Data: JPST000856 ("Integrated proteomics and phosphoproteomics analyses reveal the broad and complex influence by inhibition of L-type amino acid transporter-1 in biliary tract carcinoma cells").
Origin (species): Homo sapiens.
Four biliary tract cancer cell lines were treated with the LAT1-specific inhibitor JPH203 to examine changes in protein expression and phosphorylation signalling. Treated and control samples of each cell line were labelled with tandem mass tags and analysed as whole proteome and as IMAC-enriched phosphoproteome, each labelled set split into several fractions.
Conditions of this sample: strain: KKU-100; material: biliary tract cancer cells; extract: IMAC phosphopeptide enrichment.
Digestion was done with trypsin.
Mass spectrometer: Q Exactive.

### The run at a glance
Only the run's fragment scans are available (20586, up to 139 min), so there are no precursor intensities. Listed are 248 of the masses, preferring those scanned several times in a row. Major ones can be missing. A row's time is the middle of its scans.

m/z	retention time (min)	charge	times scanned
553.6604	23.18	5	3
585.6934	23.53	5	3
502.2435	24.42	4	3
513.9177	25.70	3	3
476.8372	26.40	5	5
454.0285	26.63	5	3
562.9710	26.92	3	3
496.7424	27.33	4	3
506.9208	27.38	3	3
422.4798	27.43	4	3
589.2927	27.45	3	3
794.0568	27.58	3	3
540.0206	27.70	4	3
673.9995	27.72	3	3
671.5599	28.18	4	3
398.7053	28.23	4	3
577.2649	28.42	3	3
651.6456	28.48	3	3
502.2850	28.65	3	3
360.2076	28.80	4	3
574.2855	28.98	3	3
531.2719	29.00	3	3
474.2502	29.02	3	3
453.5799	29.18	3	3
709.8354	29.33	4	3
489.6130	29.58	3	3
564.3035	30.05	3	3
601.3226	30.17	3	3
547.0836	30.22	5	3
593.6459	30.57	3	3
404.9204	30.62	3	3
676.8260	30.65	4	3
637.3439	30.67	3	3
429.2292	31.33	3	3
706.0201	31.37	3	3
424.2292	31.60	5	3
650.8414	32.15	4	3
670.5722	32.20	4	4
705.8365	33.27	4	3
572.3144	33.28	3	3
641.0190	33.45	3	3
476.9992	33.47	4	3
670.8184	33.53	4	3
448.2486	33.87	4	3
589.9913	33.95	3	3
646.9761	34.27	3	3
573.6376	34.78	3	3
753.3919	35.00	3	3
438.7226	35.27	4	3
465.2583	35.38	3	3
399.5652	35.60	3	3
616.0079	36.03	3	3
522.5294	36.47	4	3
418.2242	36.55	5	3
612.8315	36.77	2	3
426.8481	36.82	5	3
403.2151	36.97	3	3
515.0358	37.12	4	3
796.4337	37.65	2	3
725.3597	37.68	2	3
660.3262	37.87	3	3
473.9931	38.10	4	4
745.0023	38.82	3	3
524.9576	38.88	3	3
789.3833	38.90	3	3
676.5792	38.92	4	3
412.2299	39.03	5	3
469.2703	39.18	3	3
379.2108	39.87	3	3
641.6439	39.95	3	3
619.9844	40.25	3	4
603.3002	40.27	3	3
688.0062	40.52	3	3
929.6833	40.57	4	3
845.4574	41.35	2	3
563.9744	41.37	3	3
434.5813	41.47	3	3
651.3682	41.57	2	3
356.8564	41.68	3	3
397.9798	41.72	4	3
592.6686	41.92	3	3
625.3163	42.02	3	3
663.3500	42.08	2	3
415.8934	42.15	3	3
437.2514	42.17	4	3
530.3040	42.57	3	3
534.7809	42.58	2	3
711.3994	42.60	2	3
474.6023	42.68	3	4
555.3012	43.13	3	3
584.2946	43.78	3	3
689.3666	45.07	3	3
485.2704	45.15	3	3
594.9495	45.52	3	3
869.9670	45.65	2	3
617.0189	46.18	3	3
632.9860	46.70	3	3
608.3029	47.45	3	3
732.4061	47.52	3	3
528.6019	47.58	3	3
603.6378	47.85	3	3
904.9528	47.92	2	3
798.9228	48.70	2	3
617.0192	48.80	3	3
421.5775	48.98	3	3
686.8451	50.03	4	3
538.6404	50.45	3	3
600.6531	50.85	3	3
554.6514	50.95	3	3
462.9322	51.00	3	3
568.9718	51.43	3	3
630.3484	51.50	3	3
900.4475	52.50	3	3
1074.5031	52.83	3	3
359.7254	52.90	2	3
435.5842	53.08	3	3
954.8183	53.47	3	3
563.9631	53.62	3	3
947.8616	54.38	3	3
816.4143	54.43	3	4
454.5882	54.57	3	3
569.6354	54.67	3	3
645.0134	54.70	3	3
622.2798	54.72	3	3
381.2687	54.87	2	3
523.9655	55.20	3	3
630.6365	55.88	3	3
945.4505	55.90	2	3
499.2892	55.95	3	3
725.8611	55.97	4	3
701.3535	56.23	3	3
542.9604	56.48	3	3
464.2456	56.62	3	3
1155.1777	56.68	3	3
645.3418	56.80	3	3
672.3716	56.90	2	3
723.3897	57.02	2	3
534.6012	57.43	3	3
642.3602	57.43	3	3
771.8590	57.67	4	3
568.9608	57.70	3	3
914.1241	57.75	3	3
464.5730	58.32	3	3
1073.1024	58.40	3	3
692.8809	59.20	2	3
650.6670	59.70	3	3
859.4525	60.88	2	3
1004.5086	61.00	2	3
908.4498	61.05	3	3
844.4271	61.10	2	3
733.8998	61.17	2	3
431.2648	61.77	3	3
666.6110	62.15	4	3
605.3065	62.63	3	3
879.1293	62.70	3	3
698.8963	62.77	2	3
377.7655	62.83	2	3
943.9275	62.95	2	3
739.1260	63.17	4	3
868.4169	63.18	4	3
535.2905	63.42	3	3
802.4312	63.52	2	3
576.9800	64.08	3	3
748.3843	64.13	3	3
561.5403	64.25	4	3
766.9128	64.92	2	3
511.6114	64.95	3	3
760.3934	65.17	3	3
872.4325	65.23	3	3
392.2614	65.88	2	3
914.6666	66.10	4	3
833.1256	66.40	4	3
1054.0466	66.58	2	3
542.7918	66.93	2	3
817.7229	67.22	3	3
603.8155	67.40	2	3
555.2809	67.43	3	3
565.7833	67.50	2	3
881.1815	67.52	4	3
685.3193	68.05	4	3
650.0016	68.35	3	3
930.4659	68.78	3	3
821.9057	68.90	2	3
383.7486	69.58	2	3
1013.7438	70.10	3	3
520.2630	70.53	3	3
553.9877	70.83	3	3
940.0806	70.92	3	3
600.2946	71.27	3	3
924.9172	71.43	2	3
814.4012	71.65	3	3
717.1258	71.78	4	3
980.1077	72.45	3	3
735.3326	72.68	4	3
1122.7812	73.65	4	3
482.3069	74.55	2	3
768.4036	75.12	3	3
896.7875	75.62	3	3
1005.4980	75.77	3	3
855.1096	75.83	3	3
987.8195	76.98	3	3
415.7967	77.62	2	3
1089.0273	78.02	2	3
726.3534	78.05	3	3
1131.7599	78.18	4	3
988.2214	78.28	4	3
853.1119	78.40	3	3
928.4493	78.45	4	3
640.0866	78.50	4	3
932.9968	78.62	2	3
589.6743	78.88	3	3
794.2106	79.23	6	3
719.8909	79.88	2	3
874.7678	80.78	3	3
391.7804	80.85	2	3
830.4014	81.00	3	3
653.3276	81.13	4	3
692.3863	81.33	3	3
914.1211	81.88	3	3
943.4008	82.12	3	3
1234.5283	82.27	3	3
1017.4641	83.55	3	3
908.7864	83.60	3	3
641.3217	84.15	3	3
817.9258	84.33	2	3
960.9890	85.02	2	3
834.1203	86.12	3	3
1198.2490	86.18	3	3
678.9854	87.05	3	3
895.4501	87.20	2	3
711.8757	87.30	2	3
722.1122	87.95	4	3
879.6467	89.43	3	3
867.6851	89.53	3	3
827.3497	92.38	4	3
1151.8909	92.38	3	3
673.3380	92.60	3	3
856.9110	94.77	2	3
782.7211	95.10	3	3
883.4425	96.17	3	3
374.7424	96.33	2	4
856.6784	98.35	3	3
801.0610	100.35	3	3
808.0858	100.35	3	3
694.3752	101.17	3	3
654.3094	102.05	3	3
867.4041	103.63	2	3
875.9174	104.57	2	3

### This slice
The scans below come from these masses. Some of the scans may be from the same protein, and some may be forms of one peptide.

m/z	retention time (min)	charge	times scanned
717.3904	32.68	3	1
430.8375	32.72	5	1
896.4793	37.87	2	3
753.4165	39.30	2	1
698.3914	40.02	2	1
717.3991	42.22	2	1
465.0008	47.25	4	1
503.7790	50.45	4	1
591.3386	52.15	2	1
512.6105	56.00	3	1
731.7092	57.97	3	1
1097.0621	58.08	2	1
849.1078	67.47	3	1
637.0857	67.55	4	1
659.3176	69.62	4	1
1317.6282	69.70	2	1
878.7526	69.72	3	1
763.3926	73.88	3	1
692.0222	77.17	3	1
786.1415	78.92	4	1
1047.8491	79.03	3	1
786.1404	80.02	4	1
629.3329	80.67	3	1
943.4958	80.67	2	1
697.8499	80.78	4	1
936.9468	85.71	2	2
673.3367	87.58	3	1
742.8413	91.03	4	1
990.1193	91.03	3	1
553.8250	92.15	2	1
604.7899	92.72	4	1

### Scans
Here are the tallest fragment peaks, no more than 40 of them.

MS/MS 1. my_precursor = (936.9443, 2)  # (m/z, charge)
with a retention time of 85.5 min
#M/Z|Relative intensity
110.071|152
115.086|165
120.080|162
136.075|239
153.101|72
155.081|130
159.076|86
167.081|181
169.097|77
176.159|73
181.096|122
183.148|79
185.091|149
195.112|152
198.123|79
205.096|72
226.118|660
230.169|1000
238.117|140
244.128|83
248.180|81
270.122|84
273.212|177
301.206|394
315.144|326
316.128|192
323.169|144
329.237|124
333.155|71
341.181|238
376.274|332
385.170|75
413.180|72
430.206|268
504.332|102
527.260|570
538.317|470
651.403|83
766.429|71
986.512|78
Possible peptides: {"[TMT6plex]-APGT[Phospho]PTYSYVPPQW": "low", "[TMT6plex]-APGTPTYS[Phospho]YVPPQW": "very low", "[TMT6plex]-APGTPT[Phospho]YSYVPPQW": "very low"}
The fragments leave the site open.
From: Myelin-associated neurite-outgrowth inhibitor (FAM168B, A1KXE4)
Labelled peaks (best match): y1 = 205.10, y2 = 333.16, y3 = 430.21, y4 = 527.26, b1 = 301.21, y2-18 = 315.14, y2-17 = 316.13, y3-17 = 413.18, b4-98 = 538.32, b8-98 = 986.51, a1 = 273.21, internal-PPQ = 323.17, immonium Y = 136.08, tag ion = 230.17

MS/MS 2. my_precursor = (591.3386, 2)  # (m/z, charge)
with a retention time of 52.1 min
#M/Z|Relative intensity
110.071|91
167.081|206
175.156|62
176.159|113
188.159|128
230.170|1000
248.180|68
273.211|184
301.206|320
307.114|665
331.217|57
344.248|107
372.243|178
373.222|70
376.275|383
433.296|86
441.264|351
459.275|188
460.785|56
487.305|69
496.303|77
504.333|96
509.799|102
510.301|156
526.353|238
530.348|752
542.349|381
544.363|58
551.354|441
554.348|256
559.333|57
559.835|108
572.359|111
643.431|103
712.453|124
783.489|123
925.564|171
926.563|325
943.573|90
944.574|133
Possible peptides: {"[TMT6plex]-AAS[Phospho]LPGK[TMT6plex]": "very high"}
From: Transmembrane protein 131 (TMEM131, Q92545)
Labelled peaks: y1 = 376.28, y2 = 433.30, y3 = 530.35, y4 = 643.43, b1 = 301.21, b2 = 372.24, y5-98 = 712.45, y6-98 = 783.49, b3-98 = 441.26, b4-98 = 554.35, a1 = 273.21, a2 = 344.25, parent-98(2+) = 542.35, tag ion = 230.17

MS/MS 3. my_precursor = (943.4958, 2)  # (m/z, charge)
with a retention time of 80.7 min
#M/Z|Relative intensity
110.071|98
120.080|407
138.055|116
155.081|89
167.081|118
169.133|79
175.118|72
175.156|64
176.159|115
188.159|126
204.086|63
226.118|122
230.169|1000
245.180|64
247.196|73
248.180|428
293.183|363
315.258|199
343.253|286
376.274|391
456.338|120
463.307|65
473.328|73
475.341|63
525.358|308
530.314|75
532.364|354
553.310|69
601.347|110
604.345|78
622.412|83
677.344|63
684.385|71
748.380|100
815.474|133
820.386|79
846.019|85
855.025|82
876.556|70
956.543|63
Possible peptides: {"[TMT6plex]-LIS[Phospho]PLAS[Phospho]PADGVK[TMT6plex]": "very high"}
From: Protein ELYS (AHCTF1, Q8WYP5)
Labelled peaks: y1 = 376.27, y2 = 475.34, y3 = 532.36, y6 = 815.47, b1 = 343.25, b2 = 456.34, b3-98 = 525.36, b4-98 = 622.41, a1 = 315.26, tag ion = 230.17

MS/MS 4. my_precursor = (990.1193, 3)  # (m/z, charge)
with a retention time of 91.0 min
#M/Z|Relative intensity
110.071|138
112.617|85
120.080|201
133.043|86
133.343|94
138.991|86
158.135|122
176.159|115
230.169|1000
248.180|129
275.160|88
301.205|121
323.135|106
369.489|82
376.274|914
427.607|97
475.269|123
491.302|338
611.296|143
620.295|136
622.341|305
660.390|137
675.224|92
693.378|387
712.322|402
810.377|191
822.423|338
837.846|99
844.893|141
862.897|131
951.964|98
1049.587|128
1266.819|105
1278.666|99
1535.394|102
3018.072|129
Possible peptides: {"[TMT6plex]-ASSARHSS[Phospho]EDS[Phospho]DITSLIEAMDK[TMT6plex]": "very low", "[TMT6plex]-ASSARHS[Phospho]SEDS[Phospho]DITSLIEAMDK[TMT6plex]": "very low", "[TMT6plex]-ASSARHSS[Phospho]EDSDIT[Phospho]SLIEAMDK[TMT6plex]": "very low", "[TMT6plex]-ASSARHS[Phospho]SEDSDIT[Phospho]SLIEAMDK[TMT6plex]": "very low"}
The fragments leave the site open.
From: Transmembrane protein 131 (TMEM131, Q92545), if the peptide is right
Labelled peaks (best match): y1 = 376.27, y2 = 491.30, y3 = 622.34, y4 = 693.38, y5 = 822.42, b1 = 301.21, b3 = 475.27, b10-98(2+) = 620.30, immonium H = 110.07, tag ion = 230.17

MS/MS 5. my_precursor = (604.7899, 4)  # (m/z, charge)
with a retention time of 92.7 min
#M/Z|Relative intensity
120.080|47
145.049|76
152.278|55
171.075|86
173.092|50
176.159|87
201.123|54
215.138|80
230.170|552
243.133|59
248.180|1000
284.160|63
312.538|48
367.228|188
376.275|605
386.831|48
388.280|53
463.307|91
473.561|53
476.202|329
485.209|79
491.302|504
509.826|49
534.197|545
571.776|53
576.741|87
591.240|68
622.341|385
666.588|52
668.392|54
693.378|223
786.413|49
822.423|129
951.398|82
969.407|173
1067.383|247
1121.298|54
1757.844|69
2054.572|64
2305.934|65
Possible peptides: {"[TMT6plex]-HSS[Phospho]EDSDITSLIEAMDK[TMT6plex]": "low", "[TMT6plex]-HS[Phospho]SEDSDITSLIEAMDK[TMT6plex]": "very low", "[TMT6plex]-HSSEDS[Phospho]DITSLIEAMDK[TMT6plex]": "very low"}
The fragments leave the site open.
From: Transmembrane protein 131 (TMEM131, Q92545)
Labelled peaks (best match): y1 = 376.28, y2 = 491.30, y3 = 622.34, y4 = 693.38, y5 = 822.42, b1 = 367.23, b7 = 1067.38, b7(2+) = 534.20, b7-98 = 969.41, b7-98(2+) = 485.21, internal-SL = 201.12, internal-IT = 215.14, internal-IE = 243.13, tag ion = 230.17

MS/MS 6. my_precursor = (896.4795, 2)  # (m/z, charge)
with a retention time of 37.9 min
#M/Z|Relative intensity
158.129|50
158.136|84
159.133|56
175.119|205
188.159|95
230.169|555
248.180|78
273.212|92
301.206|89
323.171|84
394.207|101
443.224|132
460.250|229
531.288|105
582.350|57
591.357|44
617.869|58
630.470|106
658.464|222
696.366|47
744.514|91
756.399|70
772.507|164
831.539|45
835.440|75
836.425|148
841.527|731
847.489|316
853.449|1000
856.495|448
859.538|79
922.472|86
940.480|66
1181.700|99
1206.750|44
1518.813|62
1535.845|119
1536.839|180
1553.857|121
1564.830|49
Possible peptides: {"[TMT6plex]-AK[TMT6plex]NS[Phospho]PPQAPSTR": "very high"}
From: Serine/threonine-protein kinase 11-interacting protein (STK11IP, Q8N1F8)
Labelled peaks: y1 = 175.12, y4 = 460.25, y5 = 531.29, y7 = 756.40, y8 = 853.45, b1 = 301.21, b2 = 658.46, b3 = 772.51, y4-17 = 443.22, y8-18 = 835.44, y8-17 = 836.43, b4-98 = 841.53, b4-17 = 922.47, b7-98(2+) = 582.35, b8-98(2+) = 617.87, a1 = 273.21, a2 = 630.47, a3 = 744.51, parent-98(2+) = 847.49, internal-PPQ = 323.17, internal-PPQA = 394.21, tag ion = 230.17

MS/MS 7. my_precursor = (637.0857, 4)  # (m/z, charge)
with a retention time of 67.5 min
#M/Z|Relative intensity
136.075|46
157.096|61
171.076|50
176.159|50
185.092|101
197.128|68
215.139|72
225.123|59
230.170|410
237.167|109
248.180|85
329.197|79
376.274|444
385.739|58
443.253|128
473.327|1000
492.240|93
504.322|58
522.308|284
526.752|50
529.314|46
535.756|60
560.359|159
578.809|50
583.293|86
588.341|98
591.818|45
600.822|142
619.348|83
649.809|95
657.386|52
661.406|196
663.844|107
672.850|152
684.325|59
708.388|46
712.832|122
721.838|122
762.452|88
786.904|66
Possible peptides: {"[TMT6plex]-TRTS[Phospho]IDSIDSGVELTTSPK[TMT6plex]": "low", "[TMT6plex]-T[Phospho]RTSIDSIDSGVELTTSPK[TMT6plex]": "very low", "[TMT6plex]-TRT[Phospho]SIDSIDSGVELTTSPK[TMT6plex]": "very low"}
The fragments leave the site open.
From: Monocarboxylate transporter 7 (SLC16A6, O15403)
Labelled peaks (best match): y1 = 376.27, y2 = 473.33, y2(2+) = 237.17, y3 = 560.36, y4 = 661.41, y5 = 762.45, b6(2+) = 492.24, b7(2+) = 535.76, b9(2+) = 649.81, b11(2+) = 721.84, b4-98 = 657.39, b4-98(2+) = 329.20, b5-98(2+) = 385.74, b6-98(2+) = 443.25, b7-18(2+) = 526.75, b8-18(2+) = 583.29, b9-98(2+) = 600.82, b10-18(2+) = 684.33, b11-98(2+) = 672.85, b11-18(2+) = 712.83, b13-98(2+) = 786.90, internal-GV = 157.10, internal-SP = 185.09, internal-LT-18 = 197.13, internal-LT = 215.14, tag ion = 230.17

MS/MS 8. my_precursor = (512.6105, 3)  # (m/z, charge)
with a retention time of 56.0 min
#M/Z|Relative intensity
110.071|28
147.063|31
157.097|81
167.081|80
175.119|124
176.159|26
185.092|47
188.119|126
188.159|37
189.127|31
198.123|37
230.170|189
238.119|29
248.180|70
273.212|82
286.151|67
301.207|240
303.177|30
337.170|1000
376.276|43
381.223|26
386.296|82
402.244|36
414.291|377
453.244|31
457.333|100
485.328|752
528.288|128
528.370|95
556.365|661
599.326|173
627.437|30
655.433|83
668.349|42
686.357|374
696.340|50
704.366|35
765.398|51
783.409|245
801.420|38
Possible peptides: {"[TMT6plex]-ALAAVPSAGS[Phospho]VQR": "very high"}
From: Protein scribble homolog (SCRIB, Q14160)
Labelled peaks: y1 = 175.12, y2 = 303.18, y3 = 402.24, b1 = 301.21, b2 = 414.29, b3 = 485.33, b4 = 556.37, b5 = 655.43, y2-17 = 286.15, y5-98 = 528.29, y6-98 = 599.33, y7-98 = 686.36, y8-98 = 783.41, a1 = 273.21, a2 = 386.30, a3 = 457.33, a4 = 528.37, a5 = 627.44, internal-PS-28 = 157.10, internal-PS-18 = 167.08, internal-PS = 185.09, tag ion = 230.17

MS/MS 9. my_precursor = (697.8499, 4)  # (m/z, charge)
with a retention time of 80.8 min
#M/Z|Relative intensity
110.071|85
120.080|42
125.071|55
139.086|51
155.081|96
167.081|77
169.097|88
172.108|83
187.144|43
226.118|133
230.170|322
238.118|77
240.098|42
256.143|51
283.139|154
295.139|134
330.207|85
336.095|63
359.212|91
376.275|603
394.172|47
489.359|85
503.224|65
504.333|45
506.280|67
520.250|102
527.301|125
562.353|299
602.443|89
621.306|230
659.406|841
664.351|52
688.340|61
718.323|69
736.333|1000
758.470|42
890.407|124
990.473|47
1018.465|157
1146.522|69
Possible peptides: {"[TMT6plex]-EFDDPGQQVPAS[Phospho]PQGPAVPWK[TMT6plex]": "very high"}
From: Zinc finger protein 397 (ZNF397, Q8NF99)
Labelled peaks: y1 = 376.28, y2 = 562.35, y3 = 659.41, y3(2+) = 330.21, y4 = 758.47, b1 = 359.21, b2 = 506.28, b3 = 621.31, b4 = 736.33, b6 = 890.41, b7 = 1018.47, b8 = 1146.52, b4-18 = 718.32, a7 = 990.47, internal-PG = 155.08, internal-PA = 169.10, internal-PQ = 226.12, internal-PGQ = 283.14, internal-PAS[Phospho] = 336.10, immonium F = 120.08, tag ion = 230.17

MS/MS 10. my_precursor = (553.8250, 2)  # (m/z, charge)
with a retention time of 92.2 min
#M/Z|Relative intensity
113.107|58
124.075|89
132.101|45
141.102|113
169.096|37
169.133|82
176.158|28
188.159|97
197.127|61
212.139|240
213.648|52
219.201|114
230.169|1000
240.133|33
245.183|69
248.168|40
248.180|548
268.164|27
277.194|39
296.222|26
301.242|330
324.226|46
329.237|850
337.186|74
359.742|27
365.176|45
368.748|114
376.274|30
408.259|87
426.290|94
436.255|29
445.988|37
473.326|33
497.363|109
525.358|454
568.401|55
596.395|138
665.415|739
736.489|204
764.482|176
Possible peptides: {"[TMT6plex]-VPVAS[Phospho]VLI": "low", "[TMT6plex]-VPVAS[Phospho]VLL": "low"}
Leucine and isoleucine cannot be told apart here.
From: UNC5C-like protein (UNC5CL, Q8IV45) (or a close relative)
Labelled peaks (best match): y1 = 132.10, y2 = 245.18, b1 = 329.24, b2 = 426.29, b3 = 525.36, b4 = 596.40, b5-98 = 665.42, b6-98 = 764.48, a1 = 301.24, a3 = 497.36, a4 = 568.40, internal-PV-28 = 169.13, internal-PV = 197.13, internal-PVA = 268.16, tag ion = 230.17

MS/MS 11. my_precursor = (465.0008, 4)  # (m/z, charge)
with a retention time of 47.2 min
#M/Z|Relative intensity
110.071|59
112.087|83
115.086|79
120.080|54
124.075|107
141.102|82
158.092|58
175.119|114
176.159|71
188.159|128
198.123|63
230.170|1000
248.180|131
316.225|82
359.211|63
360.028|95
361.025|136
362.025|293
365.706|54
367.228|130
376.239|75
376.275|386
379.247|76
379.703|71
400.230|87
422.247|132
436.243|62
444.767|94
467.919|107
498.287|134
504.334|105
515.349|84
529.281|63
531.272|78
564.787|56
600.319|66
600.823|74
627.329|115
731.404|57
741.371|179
Possible peptides: {"[TMT6plex]-ERENLMGS[Phospho]VRK[TMT6plex]": "very high"}
From: Golgi SNAP receptor complex member 1 (GOSR1, O95249)
Labelled peaks: y1 = 376.28, y3(2+) = 316.23, b1 = 359.21, b4(2+) = 379.70, b5(2+) = 436.24, y2-17 = 515.35, y5-98(2+) = 379.25, y6-98(2+) = 444.77, b2-17 = 498.29, b3-17 = 627.33, b8-98(2+) = 564.79, immonium R-17 = 112.09, tag ion = 230.17

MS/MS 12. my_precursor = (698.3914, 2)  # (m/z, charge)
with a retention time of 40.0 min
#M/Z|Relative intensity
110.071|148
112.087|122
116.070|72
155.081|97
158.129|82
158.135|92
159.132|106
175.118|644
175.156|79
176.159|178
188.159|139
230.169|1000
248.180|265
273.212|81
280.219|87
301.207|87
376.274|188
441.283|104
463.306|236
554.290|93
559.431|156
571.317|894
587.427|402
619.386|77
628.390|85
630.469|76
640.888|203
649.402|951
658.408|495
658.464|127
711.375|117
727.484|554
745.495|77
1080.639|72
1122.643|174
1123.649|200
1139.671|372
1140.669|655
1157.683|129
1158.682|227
Possible peptides: {"[TMT6plex]-K[TMT6plex]AS[Phospho]PGLER": "very high"}
From: Membrane-associated phosphatidylinositol transfer protein 2 (PITPNM2, Q9BZ72)
Labelled peaks: y1 = 175.12, y5 = 571.32, b1 = 587.43, b2 = 658.46, y5-17 = 554.29, y7-98 = 711.38, b3-98 = 727.48, b5-98(2+) = 441.28, a1 = 559.43, a2 = 630.47, parent-98(2+) = 649.40, internal-PG = 155.08, immonium R-17 = 112.09, tag ion = 230.17

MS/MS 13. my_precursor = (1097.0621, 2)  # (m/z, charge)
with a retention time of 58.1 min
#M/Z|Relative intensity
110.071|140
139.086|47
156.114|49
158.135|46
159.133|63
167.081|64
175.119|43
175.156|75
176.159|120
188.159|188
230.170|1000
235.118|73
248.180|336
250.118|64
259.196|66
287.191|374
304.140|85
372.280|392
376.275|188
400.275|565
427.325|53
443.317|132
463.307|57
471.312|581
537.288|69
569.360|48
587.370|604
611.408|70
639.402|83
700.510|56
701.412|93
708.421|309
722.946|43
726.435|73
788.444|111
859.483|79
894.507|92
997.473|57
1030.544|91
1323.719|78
Possible peptides: {"[TMT6plex]-GIAPAS[Phospho]PM[Oxidation]LGNASNPNK[TMT6plex]": "very high"}
From: MAP/microtubule affinity-regulating kinase 3 (MARK3, P27448)
Labelled peaks: y1 = 376.28, y3 = 587.37, y4 = 701.41, y5 = 788.44, y6 = 859.48, y8 = 1030.54, b1 = 287.19, b2 = 400.28, b3 = 471.31, b5 = 639.40, y3-18 = 569.36, y11-64 = 1323.72, b6-98 = 708.42, a1 = 259.20, a2 = 372.28, a3 = 443.32, a5 = 611.41, tag ion = 230.17

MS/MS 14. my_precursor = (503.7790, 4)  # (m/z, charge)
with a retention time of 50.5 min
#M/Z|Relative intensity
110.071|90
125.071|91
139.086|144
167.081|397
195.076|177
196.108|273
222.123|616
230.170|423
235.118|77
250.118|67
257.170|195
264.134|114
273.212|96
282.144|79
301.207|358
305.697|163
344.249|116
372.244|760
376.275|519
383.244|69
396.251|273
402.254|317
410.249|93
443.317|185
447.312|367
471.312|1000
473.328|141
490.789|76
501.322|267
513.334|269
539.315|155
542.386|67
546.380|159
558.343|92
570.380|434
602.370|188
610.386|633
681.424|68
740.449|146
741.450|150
Possible peptides: {"[TMT6plex]-AAVVTS[Phospho]PPPTTAPHK[TMT6plex]": "high", "[TMT6plex]-AAVVT[Phospho]SPPPTTAPHK[TMT6plex]": "very low"}
The fragments leave the site open.
From: Alpha-adducin (ADD1, P35611)
Labelled peaks (best match): y1 = 376.28, y2 = 513.33, y2(2+) = 257.17, y3 = 610.39, y3(2+) = 305.70, y4 = 681.42, y7(2+) = 490.79, y8(2+) = 539.32, b1 = 301.21, b2 = 372.24, b3 = 471.31, b4 = 570.38, b6-98 = 740.45, a1 = 273.21, a2 = 344.25, a3 = 443.32, a4 = 542.39, internal-PH = 235.12, immonium H = 110.07, tag ion = 230.17

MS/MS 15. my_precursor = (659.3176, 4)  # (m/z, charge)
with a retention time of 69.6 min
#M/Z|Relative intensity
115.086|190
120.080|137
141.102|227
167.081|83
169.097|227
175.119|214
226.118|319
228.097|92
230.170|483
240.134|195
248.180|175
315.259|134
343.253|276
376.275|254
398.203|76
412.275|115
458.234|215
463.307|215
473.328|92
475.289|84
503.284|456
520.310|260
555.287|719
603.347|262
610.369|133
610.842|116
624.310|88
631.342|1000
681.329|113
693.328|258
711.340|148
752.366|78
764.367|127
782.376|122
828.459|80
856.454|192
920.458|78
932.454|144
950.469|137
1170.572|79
Possible peptides: {"[TMT6plex]-LC[Carbamidomethyl]QPQSTGSLLGDPAASS[Phospho]PPGER": "high"}
From: RNA polymerase II elongation factor ELL (ELL, P55199)
Labelled peaks: y1 = 175.12, y4 = 458.23, y5 = 555.29, b1 = 343.25, b2 = 503.28, b3 = 631.34, b5 = 856.45, y6-98 = 624.31, y7-98 = 711.34, y8-98 = 782.38, y10-98 = 950.47, b9-18 = 1170.57, a1 = 315.26, a2 = 475.29, a3 = 603.35, a5 = 828.46, internal-PA-28 = 141.10, internal-PA = 169.10, internal-QP = 226.12, internal-PAA = 240.13, tag ion = 230.17

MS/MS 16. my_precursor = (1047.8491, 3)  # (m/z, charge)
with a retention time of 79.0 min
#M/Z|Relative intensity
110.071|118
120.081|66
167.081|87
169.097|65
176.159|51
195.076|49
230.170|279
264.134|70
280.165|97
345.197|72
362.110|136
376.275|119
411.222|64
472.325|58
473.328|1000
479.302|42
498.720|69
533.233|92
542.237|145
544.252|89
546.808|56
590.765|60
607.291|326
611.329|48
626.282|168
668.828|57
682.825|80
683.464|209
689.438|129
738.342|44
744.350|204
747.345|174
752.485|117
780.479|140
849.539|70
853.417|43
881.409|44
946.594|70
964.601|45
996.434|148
Possible peptides: {"[TMT6plex]-DFDHHDSPALEVFTEQPPS[Phospho]PLPK[TMT6plex]": "very high"}
From: Transmembrane protein 131 (TMEM131, Q92545)
Labelled peaks: y1 = 376.28, y2 = 473.33, y4 = 683.46, b1 = 345.20, b3 = 607.29, b4 = 744.35, b5 = 881.41, b6 = 996.43, b6(2+) = 498.72, b7(2+) = 542.24, b8(2+) = 590.77, b9(2+) = 626.28, b10(2+) = 682.83, b11(2+) = 747.35, y5-98 = 752.49, y6-98 = 849.54, y7-98 = 946.59, b7-18(2+) = 533.23, b11-18(2+) = 738.34, a5 = 853.42, internal-PA = 169.10, internal-PPS[Phospho] = 362.11, internal-PALE = 411.22, immonium H = 110.07, immonium F = 120.08, tag ion = 230.17

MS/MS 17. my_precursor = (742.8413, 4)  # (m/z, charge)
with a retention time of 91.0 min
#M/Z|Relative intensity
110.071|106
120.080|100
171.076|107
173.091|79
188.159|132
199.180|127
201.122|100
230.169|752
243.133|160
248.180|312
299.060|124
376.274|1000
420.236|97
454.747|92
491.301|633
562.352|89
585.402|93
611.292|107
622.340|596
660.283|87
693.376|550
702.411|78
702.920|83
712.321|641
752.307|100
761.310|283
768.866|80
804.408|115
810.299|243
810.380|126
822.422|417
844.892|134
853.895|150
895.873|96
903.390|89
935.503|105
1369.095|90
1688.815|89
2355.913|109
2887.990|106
Possible peptides: {"[TMT6plex]-ASSARHS[Phospho]S[Phospho]EDSDITSLIEAMDK[TMT6plex]": "high", "[TMT6plex]-ASSARHS[Phospho]SEDS[Phospho]DITSLIEAMDK[TMT6plex]": "very low"}
The fragments leave the site open.
From: Transmembrane protein 131 (TMEM131, Q92545)
Labelled peaks (best match): y1 = 376.27, y2 = 491.30, y3 = 622.34, y4 = 693.38, y5 = 822.42, y6 = 935.50, b5 = 702.41, b6(2+) = 420.24, b12(2+) = 810.30, y5-18 = 804.41, b7-98(2+) = 454.75, b10-98(2+) = 660.28, b12-98(2+) = 761.31, internal-SL = 201.12, internal-IE = 243.13, immonium H = 110.07, tag ion = 230.17

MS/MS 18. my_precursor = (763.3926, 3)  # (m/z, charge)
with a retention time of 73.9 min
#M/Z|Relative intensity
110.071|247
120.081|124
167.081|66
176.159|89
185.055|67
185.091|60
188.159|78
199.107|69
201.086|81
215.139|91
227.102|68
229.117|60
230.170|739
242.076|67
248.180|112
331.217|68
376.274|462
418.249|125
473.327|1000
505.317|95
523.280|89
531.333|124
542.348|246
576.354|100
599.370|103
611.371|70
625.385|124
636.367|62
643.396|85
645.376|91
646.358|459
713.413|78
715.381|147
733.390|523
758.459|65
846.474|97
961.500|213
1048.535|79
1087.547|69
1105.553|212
Possible peptides: {"[TMT6plex]-TSIDSIDSGVELTTS[Phospho]PK[TMT6plex]": "high"}
From: Monocarboxylate transporter 7 (SLC16A6, O15403)
Labelled peaks: y1 = 376.27, y2 = 473.33, b1 = 331.22, b2 = 418.25, b3 = 531.33, b4 = 646.36, b5 = 733.39, b6 = 846.47, b7 = 961.50, b8 = 1048.54, b9 = 1105.55, y3-98 = 542.35, y4-98 = 643.40, b5-18 = 715.38, b9-18 = 1087.55, internal-LT = 215.14, internal-ID = 229.12, tag ion = 230.17

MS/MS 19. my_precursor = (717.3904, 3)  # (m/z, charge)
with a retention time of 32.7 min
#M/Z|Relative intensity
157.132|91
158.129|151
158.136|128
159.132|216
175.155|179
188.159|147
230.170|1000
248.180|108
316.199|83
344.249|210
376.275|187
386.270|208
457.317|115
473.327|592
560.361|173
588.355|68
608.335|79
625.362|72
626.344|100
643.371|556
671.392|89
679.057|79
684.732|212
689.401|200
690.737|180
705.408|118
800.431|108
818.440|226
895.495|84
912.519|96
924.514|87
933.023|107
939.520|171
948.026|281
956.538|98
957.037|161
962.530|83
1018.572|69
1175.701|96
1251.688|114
Possible peptides: {"[TMT6plex]-RTSS[Phospho]PHK[TMT6plex]EESPK[TMT6plex]": "moderate", "[TMT6plex]-RTS[Phospho]SPHK[TMT6plex]EESPK[TMT6plex]": "very low", "[TMT6plex]-RT[Phospho]SSPHK[TMT6plex]EESPK[TMT6plex]": "very low"}
The fragments leave the site open.
From: Poly(A) polymerase alpha (PAPOLA, P51003)
Labelled peaks (best match): y1 = 376.28, y2 = 473.33, y3 = 560.36, y4 = 689.40, y5 = 818.44, y6 = 1175.70, y6(2+) = 588.36, y8(2+) = 705.41, b1 = 386.27, y4-18 = 671.39, y5-18 = 800.43, b4-98 = 643.37, parent-98(3+) = 684.73, tag ion = 230.17

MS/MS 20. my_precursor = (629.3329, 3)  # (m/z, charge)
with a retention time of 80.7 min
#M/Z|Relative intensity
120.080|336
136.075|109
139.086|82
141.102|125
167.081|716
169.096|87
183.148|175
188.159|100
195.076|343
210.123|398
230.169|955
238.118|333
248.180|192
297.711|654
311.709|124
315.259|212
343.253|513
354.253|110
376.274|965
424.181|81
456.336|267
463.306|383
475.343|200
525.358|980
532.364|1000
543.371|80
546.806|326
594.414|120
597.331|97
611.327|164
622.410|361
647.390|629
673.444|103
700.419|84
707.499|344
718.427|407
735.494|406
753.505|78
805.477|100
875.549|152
The same neutral mass as scan 3, at another charge and at about the same time. Recurring here: scan 3's b1, b2, y1, y2 and y3.
Possible peptides: {"[TMT6plex]-LIS[Phospho]PLAS[Phospho]PADGVK[TMT6plex]": "very high"}
From: Protein ELYS (AHCTF1, Q8WYP5)
Labelled peaks: y1 = 376.27, y2 = 475.34, y3 = 532.36, y4 = 647.39, y5 = 718.43, b1 = 343.25, b2 = 456.34, y5-18 = 700.42, b3-98 = 525.36, b4-98 = 622.41, b5-98 = 735.49, a1 = 315.26, internal-PA-28 = 141.10, internal-PA = 169.10, tag ion = 230.17

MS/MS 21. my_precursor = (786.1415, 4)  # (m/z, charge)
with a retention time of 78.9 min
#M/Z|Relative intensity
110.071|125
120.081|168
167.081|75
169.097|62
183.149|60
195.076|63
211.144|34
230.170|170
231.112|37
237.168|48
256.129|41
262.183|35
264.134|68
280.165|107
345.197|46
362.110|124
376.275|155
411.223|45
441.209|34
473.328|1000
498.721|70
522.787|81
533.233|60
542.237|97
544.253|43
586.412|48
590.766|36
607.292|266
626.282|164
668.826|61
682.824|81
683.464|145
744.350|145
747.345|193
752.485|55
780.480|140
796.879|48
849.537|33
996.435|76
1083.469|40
The same neutral mass as scan 16, at another charge and at about the same time. The peaks in common include that scan's b7(2+), b8(2+), b9(2+), b10(2+), b11(2+), y1, y2 and y4.
Possible peptides: {"[TMT6plex]-DFDHHDSPALEVFTEQPPS[Phospho]PLPK[TMT6plex]": "very high"}
From: Transmembrane protein 131 (TMEM131, Q92545)
Labelled peaks: y1 = 376.28, y2 = 473.33, y2(2+) = 237.17, y3 = 586.41, y4 = 683.46, y7(2+) = 522.79, b1 = 345.20, b3 = 607.29, b4 = 744.35, b5(2+) = 441.21, b6 = 996.44, b6(2+) = 498.72, b7 = 1083.47, b7(2+) = 542.24, b8(2+) = 590.77, b9(2+) = 626.28, b10(2+) = 682.82, b11(2+) = 747.35, b12(2+) = 796.88, y5-98 = 752.49, y6-98 = 849.54, b7-18(2+) = 533.23, internal-PA = 169.10, internal-PL-28 = 183.15, internal-PL = 211.14, internal-SPA = 256.13, internal-PPS[Phospho] = 362.11, internal-PALE = 411.22, immonium H = 110.07, immonium F = 120.08, tag ion = 230.17

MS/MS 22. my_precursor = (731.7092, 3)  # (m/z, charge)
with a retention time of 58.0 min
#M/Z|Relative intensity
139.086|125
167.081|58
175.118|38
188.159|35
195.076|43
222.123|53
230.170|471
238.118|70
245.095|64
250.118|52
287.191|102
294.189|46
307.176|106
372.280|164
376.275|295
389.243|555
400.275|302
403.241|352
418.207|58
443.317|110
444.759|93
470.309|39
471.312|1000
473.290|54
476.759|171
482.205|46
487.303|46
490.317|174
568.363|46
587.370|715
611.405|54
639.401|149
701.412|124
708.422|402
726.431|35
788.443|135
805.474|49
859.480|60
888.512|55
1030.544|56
Same neutral mass as scan 13, at another charge and at about the same time. Shared peaks include that scan's b3, b5, y1, y3, y4, y5, y6 and y8.
Possible peptides: {"[TMT6plex]-GIAPAS[Phospho]PM[Oxidation]LGNASNPNK[TMT6plex]": "very high"}
From: MAP/microtubule affinity-regulating kinase 3 (MARK3, P27448)
Labelled peaks: y1 = 376.28, y2 = 490.32, y3 = 587.37, y3(2+) = 294.19, y4 = 701.41, y5 = 788.44, y6 = 859.48, y8 = 1030.54, b1 = 287.19, b2 = 400.28, b3 = 471.31, b4 = 568.36, b5 = 639.40, y2-17 = 473.29, b6-98 = 708.42, b7-98 = 805.47, a2 = 372.28, a3 = 443.32, a5 = 611.41, internal-PM[Oxidation] = 245.10, tag ion = 230.17

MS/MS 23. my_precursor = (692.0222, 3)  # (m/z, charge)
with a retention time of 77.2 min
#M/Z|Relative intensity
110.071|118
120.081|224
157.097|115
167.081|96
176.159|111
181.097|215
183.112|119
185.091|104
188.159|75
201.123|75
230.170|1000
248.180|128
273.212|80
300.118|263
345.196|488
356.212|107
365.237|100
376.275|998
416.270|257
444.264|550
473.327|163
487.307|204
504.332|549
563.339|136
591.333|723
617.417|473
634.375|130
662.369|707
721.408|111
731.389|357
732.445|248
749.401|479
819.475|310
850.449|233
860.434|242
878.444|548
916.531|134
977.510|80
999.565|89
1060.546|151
Possible peptides: {"[TMT6plex]-DVFASEVT[Phospho]PSDLQK[TMT6plex]": "very high"}
From: Protein ELYS (AHCTF1, Q8WYP5)
Labelled peaks: y1 = 376.28, y2 = 504.33, y3 = 617.42, y4 = 732.45, y5 = 819.48, y6 = 916.53, b1 = 345.20, b2 = 444.26, b3 = 591.33, b4 = 662.37, b5 = 749.40, b6 = 878.44, b7 = 977.51, y2-17 = 487.31, y7-98 = 999.57, b5-18 = 731.39, b6-18 = 860.43, b8-98 = 1060.55, a2 = 416.27, a3 = 563.34, a4 = 634.38, a5 = 721.41, a6 = 850.45, internal-PS-28 = 157.10, internal-PS-18 = 167.08, internal-PS = 185.09, internal-PSD = 300.12, immonium F = 120.08, tag ion = 230.17

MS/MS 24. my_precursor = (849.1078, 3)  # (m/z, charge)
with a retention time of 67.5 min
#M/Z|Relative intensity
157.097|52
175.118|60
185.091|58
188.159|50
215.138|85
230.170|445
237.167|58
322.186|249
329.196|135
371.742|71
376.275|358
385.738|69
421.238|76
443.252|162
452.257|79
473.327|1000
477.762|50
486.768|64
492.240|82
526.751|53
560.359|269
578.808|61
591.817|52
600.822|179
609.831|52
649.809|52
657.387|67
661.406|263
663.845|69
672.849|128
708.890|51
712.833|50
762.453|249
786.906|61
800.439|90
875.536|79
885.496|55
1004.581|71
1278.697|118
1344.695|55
Possible peptides: {"[TMT6plex]-TRTS[Phospho]IDSIDSGVELTTSPK[TMT6plex]": "low", "[TMT6plex]-T[Phospho]RTSIDSIDSGVELTTSPK[TMT6plex]": "very low", "[TMT6plex]-TRT[Phospho]SIDSIDSGVELTTSPK[TMT6plex]": "very low"}
The fragments leave the site open.
From: Monocarboxylate transporter 7 (SLC16A6, O15403)
Labelled peaks (best match): y1 = 376.28, y2 = 473.33, y2(2+) = 237.17, y3 = 560.36, y4 = 661.41, y5 = 762.45, y6 = 875.54, y7 = 1004.58, b6(2+) = 492.24, b9(2+) = 649.81, b4-98 = 657.39, b4-98(2+) = 329.20, b5-98(2+) = 385.74, b6-98 = 885.50, b6-98(2+) = 443.25, b7-98(2+) = 486.77, b7-18(2+) = 526.75, b9-98(2+) = 600.82, b11-98 = 1344.70, b11-98(2+) = 672.85, b11-18(2+) = 712.83, b13-98(2+) = 786.91, internal-GV = 157.10, internal-SP = 185.09, internal-LT = 215.14, tag ion = 230.17

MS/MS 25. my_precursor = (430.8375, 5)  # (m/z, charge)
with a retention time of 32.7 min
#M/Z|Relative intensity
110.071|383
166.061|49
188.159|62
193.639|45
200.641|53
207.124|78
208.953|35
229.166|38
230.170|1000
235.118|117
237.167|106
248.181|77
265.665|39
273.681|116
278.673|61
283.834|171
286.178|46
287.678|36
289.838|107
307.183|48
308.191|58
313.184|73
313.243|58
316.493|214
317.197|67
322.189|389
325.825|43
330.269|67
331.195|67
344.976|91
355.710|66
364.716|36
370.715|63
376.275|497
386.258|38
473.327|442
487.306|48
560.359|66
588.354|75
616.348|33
Possible peptides: {"[TMT6plex]-RTSS[Phospho]PHK[TMT6plex]EESPK[TMT6plex]": "moderate", "[TMT6plex]-RTS[Phospho]SPHK[TMT6plex]EESPK[TMT6plex]": "very low"}
The fragments leave the site open.
From: Poly(A) polymerase alpha (PAPOLA, P51003)
Labelled peaks (best match): y1 = 376.28, y2 = 473.33, y2(2+) = 237.17, y3 = 560.36, y6(2+) = 588.35, b1(2+) = 193.64, b3(2+) = 287.68, b6(3+) = 325.83, b3-18(2+) = 278.67, b4-98(2+) = 322.19, b5-98(2+) = 370.72, internal-PH-28 = 207.12, internal-PH = 235.12, internal-K[TMT6plex]E = 487.31, internal-K[TMT6plex]EE = 616.35, immonium H = 110.07, tag ion = 230.17

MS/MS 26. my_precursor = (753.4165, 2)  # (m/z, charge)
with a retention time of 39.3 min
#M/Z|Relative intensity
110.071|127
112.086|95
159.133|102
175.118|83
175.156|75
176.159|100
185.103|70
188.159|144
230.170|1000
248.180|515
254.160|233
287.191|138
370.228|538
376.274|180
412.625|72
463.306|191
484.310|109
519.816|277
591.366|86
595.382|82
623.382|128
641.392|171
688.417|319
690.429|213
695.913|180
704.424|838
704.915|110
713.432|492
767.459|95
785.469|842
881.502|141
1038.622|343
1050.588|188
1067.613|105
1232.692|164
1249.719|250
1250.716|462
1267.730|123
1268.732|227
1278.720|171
Possible peptides: unknown

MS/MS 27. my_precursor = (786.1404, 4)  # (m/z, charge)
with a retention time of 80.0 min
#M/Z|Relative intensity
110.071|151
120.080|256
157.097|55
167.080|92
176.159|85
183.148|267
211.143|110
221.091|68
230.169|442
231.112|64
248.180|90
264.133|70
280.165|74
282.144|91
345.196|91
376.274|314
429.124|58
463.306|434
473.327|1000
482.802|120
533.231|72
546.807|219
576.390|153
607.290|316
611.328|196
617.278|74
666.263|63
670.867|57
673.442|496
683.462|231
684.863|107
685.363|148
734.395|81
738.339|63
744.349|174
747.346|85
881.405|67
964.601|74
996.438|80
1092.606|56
Same precursor as scan 21. A modification may sit on another residue here, which would move the fragments between the two sites. Recurring here: that scan's b1, b3, b4, b6, y1, y2 and y4.
Possible peptides: {"[TMT6plex]-DFDHHDS[Phospho]PALEVFTEQPPSPLPK[TMT6plex]": "very high"}
From: Transmembrane protein 131 (TMEM131, Q92545)
Labelled peaks: y1 = 376.27, y2 = 473.33, y4 = 683.46, y7 = 964.60, y7(2+) = 482.80, b1 = 345.20, b3 = 607.29, b4 = 744.35, b5 = 881.41, b6 = 996.44, b9(2+) = 666.26, b7-98(2+) = 533.23, b9-98(2+) = 617.28, b11-98(2+) = 738.34, internal-PL-28 = 183.15, internal-PL = 211.14, internal-PPS-18 = 264.13, internal-PPS = 282.14, immonium H = 110.07, immonium F = 120.08, tag ion = 230.17

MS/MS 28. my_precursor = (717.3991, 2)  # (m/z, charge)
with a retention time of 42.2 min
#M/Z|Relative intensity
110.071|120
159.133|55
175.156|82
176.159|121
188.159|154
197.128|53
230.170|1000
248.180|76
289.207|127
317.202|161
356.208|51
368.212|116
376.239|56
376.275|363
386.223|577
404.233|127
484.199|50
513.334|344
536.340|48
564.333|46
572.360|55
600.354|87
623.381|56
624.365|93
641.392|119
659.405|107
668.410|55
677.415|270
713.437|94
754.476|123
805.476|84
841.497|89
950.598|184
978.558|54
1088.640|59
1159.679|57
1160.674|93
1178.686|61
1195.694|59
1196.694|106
Possible peptides: {"[TMT6plex]-SS[Phospho]PVLQHK[TMT6plex]": "very high"}
From: Girdin (CCDC88A, Q3V6T2)
Labelled peaks: y1 = 376.28, y2 = 513.33, y3 = 641.39, y4 = 754.48, y6 = 950.60, b1 = 317.20, b2 = 484.20, y3-18 = 623.38, y3-17 = 624.37, b2-98 = 386.22, a1 = 289.21, parent-98(2+) = 668.41, internal-PV = 197.13, immonium H = 110.07, tag ion = 230.17

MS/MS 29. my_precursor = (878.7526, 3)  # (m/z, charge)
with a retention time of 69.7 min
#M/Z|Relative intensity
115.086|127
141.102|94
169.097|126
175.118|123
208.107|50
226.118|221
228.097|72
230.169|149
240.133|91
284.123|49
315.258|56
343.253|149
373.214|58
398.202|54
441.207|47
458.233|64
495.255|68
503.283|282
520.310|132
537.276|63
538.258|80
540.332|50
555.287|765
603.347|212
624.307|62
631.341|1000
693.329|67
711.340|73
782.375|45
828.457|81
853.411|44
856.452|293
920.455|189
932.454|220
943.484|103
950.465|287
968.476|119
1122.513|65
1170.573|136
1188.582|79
The same neutral mass as scan 15, in a different charge state and at about the same time. Shared peaks include scan 15's b1, b2, b3, b5, y1, y4 and y5.
Possible peptides: {"[TMT6plex]-LC[Carbamidomethyl]QPQSTGSLLGDPAASS[Phospho]PPGER": "very high"}
From: RNA polymerase II elongation factor ELL (ELL, P55199)
Labelled peaks: y1 = 175.12, y4 = 458.23, y5 = 555.29, b1 = 343.25, b2 = 503.28, b3 = 631.34, b5 = 856.45, b6 = 943.48, b9 = 1188.58, y4-17 = 441.21, y5-18 = 537.28, y5-17 = 538.26, y6-98 = 624.31, y7-98 = 711.34, y8-98 = 782.38, y9-98 = 853.41, y10-98 = 950.47, y12-98 = 1122.51, b9-18 = 1170.57, a1 = 315.26, a3 = 603.35, a5 = 828.46, internal-PA-28 = 141.10, internal-PA = 169.10, internal-QP = 226.12, internal-PAA = 240.13, internal-DPA = 284.12, tag ion = 230.17

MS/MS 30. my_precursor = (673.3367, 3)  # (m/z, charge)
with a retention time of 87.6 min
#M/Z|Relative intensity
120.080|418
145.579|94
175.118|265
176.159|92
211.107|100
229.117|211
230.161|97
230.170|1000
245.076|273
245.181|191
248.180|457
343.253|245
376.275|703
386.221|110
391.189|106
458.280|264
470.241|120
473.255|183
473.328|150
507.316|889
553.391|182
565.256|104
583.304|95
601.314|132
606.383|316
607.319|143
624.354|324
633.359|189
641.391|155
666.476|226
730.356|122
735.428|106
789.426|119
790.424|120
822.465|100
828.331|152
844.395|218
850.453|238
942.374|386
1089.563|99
Possible peptides: {"[TMT6plex]-SS[Phospho]SQENLLDEVMK[TMT6plex]": "low", "[TMT6plex]-SSS[Phospho]QENLLDEVMK[TMT6plex]": "very low", "[TMT6plex]-S[Phospho]SSQENLLDEVMK[TMT6plex]": "very low"}
The fragments leave the site open.
From: Girdin (CCDC88A, Q3V6T2)
Labelled peaks (best match): y1 = 376.28, y2 = 507.32, y3 = 606.38, y4 = 735.43, y5 = 850.45, b5 = 828.33, b6 = 942.37, b2-98 = 386.22, b3-98 = 473.26, b4-98 = 601.31, b5-98 = 730.36, b6-98 = 844.40, tag ion = 230.17

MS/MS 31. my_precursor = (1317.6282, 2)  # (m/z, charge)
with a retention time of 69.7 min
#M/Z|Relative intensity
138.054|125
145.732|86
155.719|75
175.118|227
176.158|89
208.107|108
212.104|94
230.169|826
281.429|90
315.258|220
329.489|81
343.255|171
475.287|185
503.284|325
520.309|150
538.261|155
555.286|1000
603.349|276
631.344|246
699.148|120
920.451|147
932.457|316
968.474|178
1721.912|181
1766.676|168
Possible peptides: {"[TMT6plex]-LC[Carbamidomethyl]QPQS[Phospho]TGSLLGDPAASSPPGER": "very low", "[TMT6plex]-LC[Carbamidomethyl]QPQSTGS[Phospho]LLGDPAASSPPGER": "very low", "[TMT6plex]-LC[Carbamidomethyl]QPQST[Phospho]GSLLGDPAASSPPGER": "very low"}
The fragments leave the site open.
From: RNA polymerase II elongation factor ELL (ELL, P55199)
Labelled peaks (best match): y1 = 175.12, y5 = 555.29, y10 = 968.47, b1 = 343.26, b2 = 503.28, b3 = 631.34, y5-17 = 538.26, a1 = 315.26, a2 = 475.29, a3 = 603.35, tag ion = 230.17

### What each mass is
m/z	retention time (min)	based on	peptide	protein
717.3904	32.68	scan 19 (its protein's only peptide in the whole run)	[TMT6plex]-RTSS[Phospho]PHK[TMT6plex]EESPK[TMT6plex] (site uncertain)	PAPOLA (rests on one peptide)
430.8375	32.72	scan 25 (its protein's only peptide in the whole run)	[TMT6plex]-RTSS[Phospho]PHK[TMT6plex]EESPK[TMT6plex] (site uncertain)	PAPOLA (rests on one peptide)
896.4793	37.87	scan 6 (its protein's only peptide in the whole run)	[TMT6plex]-AK[TMT6plex]NS[Phospho]PPQAPSTR	STK11IP (rests on one peptide)
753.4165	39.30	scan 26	unlabelled	-
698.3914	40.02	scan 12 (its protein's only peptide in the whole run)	[TMT6plex]-K[TMT6plex]AS[Phospho]PGLER	PITPNM2 (rests on one peptide)
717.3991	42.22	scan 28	[TMT6plex]-SS[Phospho]PVLQHK[TMT6plex]	CCDC88A
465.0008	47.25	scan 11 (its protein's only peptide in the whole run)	[TMT6plex]-ERENLMGS[Phospho]VRK[TMT6plex]	GOSR1 (rests on one peptide)
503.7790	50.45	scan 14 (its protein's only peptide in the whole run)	[TMT6plex]-AAVVTS[Phospho]PPPTTAPHK[TMT6plex] (site uncertain)	ADD1 (rests on one peptide)
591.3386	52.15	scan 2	[TMT6plex]-AAS[Phospho]LPGK[TMT6plex]	TMEM131
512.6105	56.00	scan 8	[TMT6plex]-ALAAVPSAGS[Phospho]VQR	SCRIB
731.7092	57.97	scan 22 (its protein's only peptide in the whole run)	[TMT6plex]-GIAPAS[Phospho]PM[Oxidation]LGNASNPNK[TMT6plex]	MARK3 (rests on one peptide)
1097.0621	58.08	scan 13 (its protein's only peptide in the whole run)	[TMT6plex]-GIAPAS[Phospho]PM[Oxidation]LGNASNPNK[TMT6plex]	MARK3 (rests on one peptide)
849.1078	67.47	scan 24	[TMT6plex]-TRTS[Phospho]IDSIDSGVELTTSPK[TMT6plex] (site uncertain)	SLC16A6
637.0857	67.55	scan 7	[TMT6plex]-TRTS[Phospho]IDSIDSGVELTTSPK[TMT6plex] (site uncertain)	SLC16A6
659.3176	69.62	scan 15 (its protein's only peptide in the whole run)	[TMT6plex]-LC[Carbamidomethyl]QPQSTGSLLGDPAASS[Phospho]PPGER	ELL (rests on one peptide)
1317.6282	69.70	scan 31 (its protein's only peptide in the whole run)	[TMT6plex]-LC[Carbamidomethyl]QPQS[Phospho]TGSLLGDPAASSPPGER (site uncertain)	ELL (rests on one peptide)
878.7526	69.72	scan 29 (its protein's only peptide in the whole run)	[TMT6plex]-LC[Carbamidomethyl]QPQSTGSLLGDPAASS[Phospho]PPGER	ELL (rests on one peptide)
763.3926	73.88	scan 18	[TMT6plex]-TSIDSIDSGVELTTS[Phospho]PK[TMT6plex]	SLC16A6
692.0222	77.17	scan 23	[TMT6plex]-DVFASEVT[Phospho]PSDLQK[TMT6plex]	AHCTF1
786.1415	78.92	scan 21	[TMT6plex]-DFDHHDSPALEVFTEQPPS[Phospho]PLPK[TMT6plex]	TMEM131
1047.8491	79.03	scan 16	[TMT6plex]-DFDHHDSPALEVFTEQPPS[Phospho]PLPK[TMT6plex]	TMEM131
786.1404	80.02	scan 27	[TMT6plex]-DFDHHDS[Phospho]PALEVFTEQPPSPLPK[TMT6plex]	TMEM131
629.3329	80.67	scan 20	[TMT6plex]-LIS[Phospho]PLAS[Phospho]PADGVK[TMT6plex]	AHCTF1
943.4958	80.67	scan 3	[TMT6plex]-LIS[Phospho]PLAS[Phospho]PADGVK[TMT6plex]	AHCTF1
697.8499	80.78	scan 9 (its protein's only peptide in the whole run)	[TMT6plex]-EFDDPGQQVPAS[Phospho]PQGPAVPWK[TMT6plex]	ZNF397 (rests on one peptide)
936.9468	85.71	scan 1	[TMT6plex]-APGT[Phospho]PTYSYVPPQW (site uncertain)	FAM168B
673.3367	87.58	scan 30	[TMT6plex]-SS[Phospho]SQENLLDEVMK[TMT6plex] (site uncertain)	CCDC88A
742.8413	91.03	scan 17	[TMT6plex]-ASSARHS[Phospho]S[Phospho]EDSDITSLIEAMDK[TMT6plex] (site uncertain)	TMEM131
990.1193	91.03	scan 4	[TMT6plex]-ASSARHSS[Phospho]EDS[Phospho]DITSLIEAMDK[TMT6plex] (only a guess)	TMEM131, if the peptide is right
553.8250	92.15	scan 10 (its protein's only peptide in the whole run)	[TMT6plex]-VPVAS[Phospho]VLI (I or L uncertain)	UNC5CL (or a close relative) (rests on one peptide)
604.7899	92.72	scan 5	[TMT6plex]-HSS[Phospho]EDSDITSLIEAMDK[TMT6plex] (site uncertain)	TMEM131

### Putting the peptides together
- Scans 2, 5, 16, 17, 21 and 27: 4 peptides of Transmembrane protein 131 (TMEM131, Q92545). These scans cover residues 1335-1379 and 1647-1653 of its 1883 residues. Scan 4 may belong here too.
- Scans 3, 20 and 23: 2 peptides of Protein ELYS (AHCTF1, Q8WYP5). These scans cover residues 1362-1375 and 2220-2232 of its 2266 residues.
- Scans 7, 18 and 24: 2 peptides of Monocarboxylate transporter 7 (SLC16A6, O15403). These scans cover residues 231-249 of its 523 residues.
- Scans 28 and 30: 2 peptides of Girdin (CCDC88A, Q3V6T2). These scans cover residues 1652-1659 and 1700-1712 of its 1871 residues.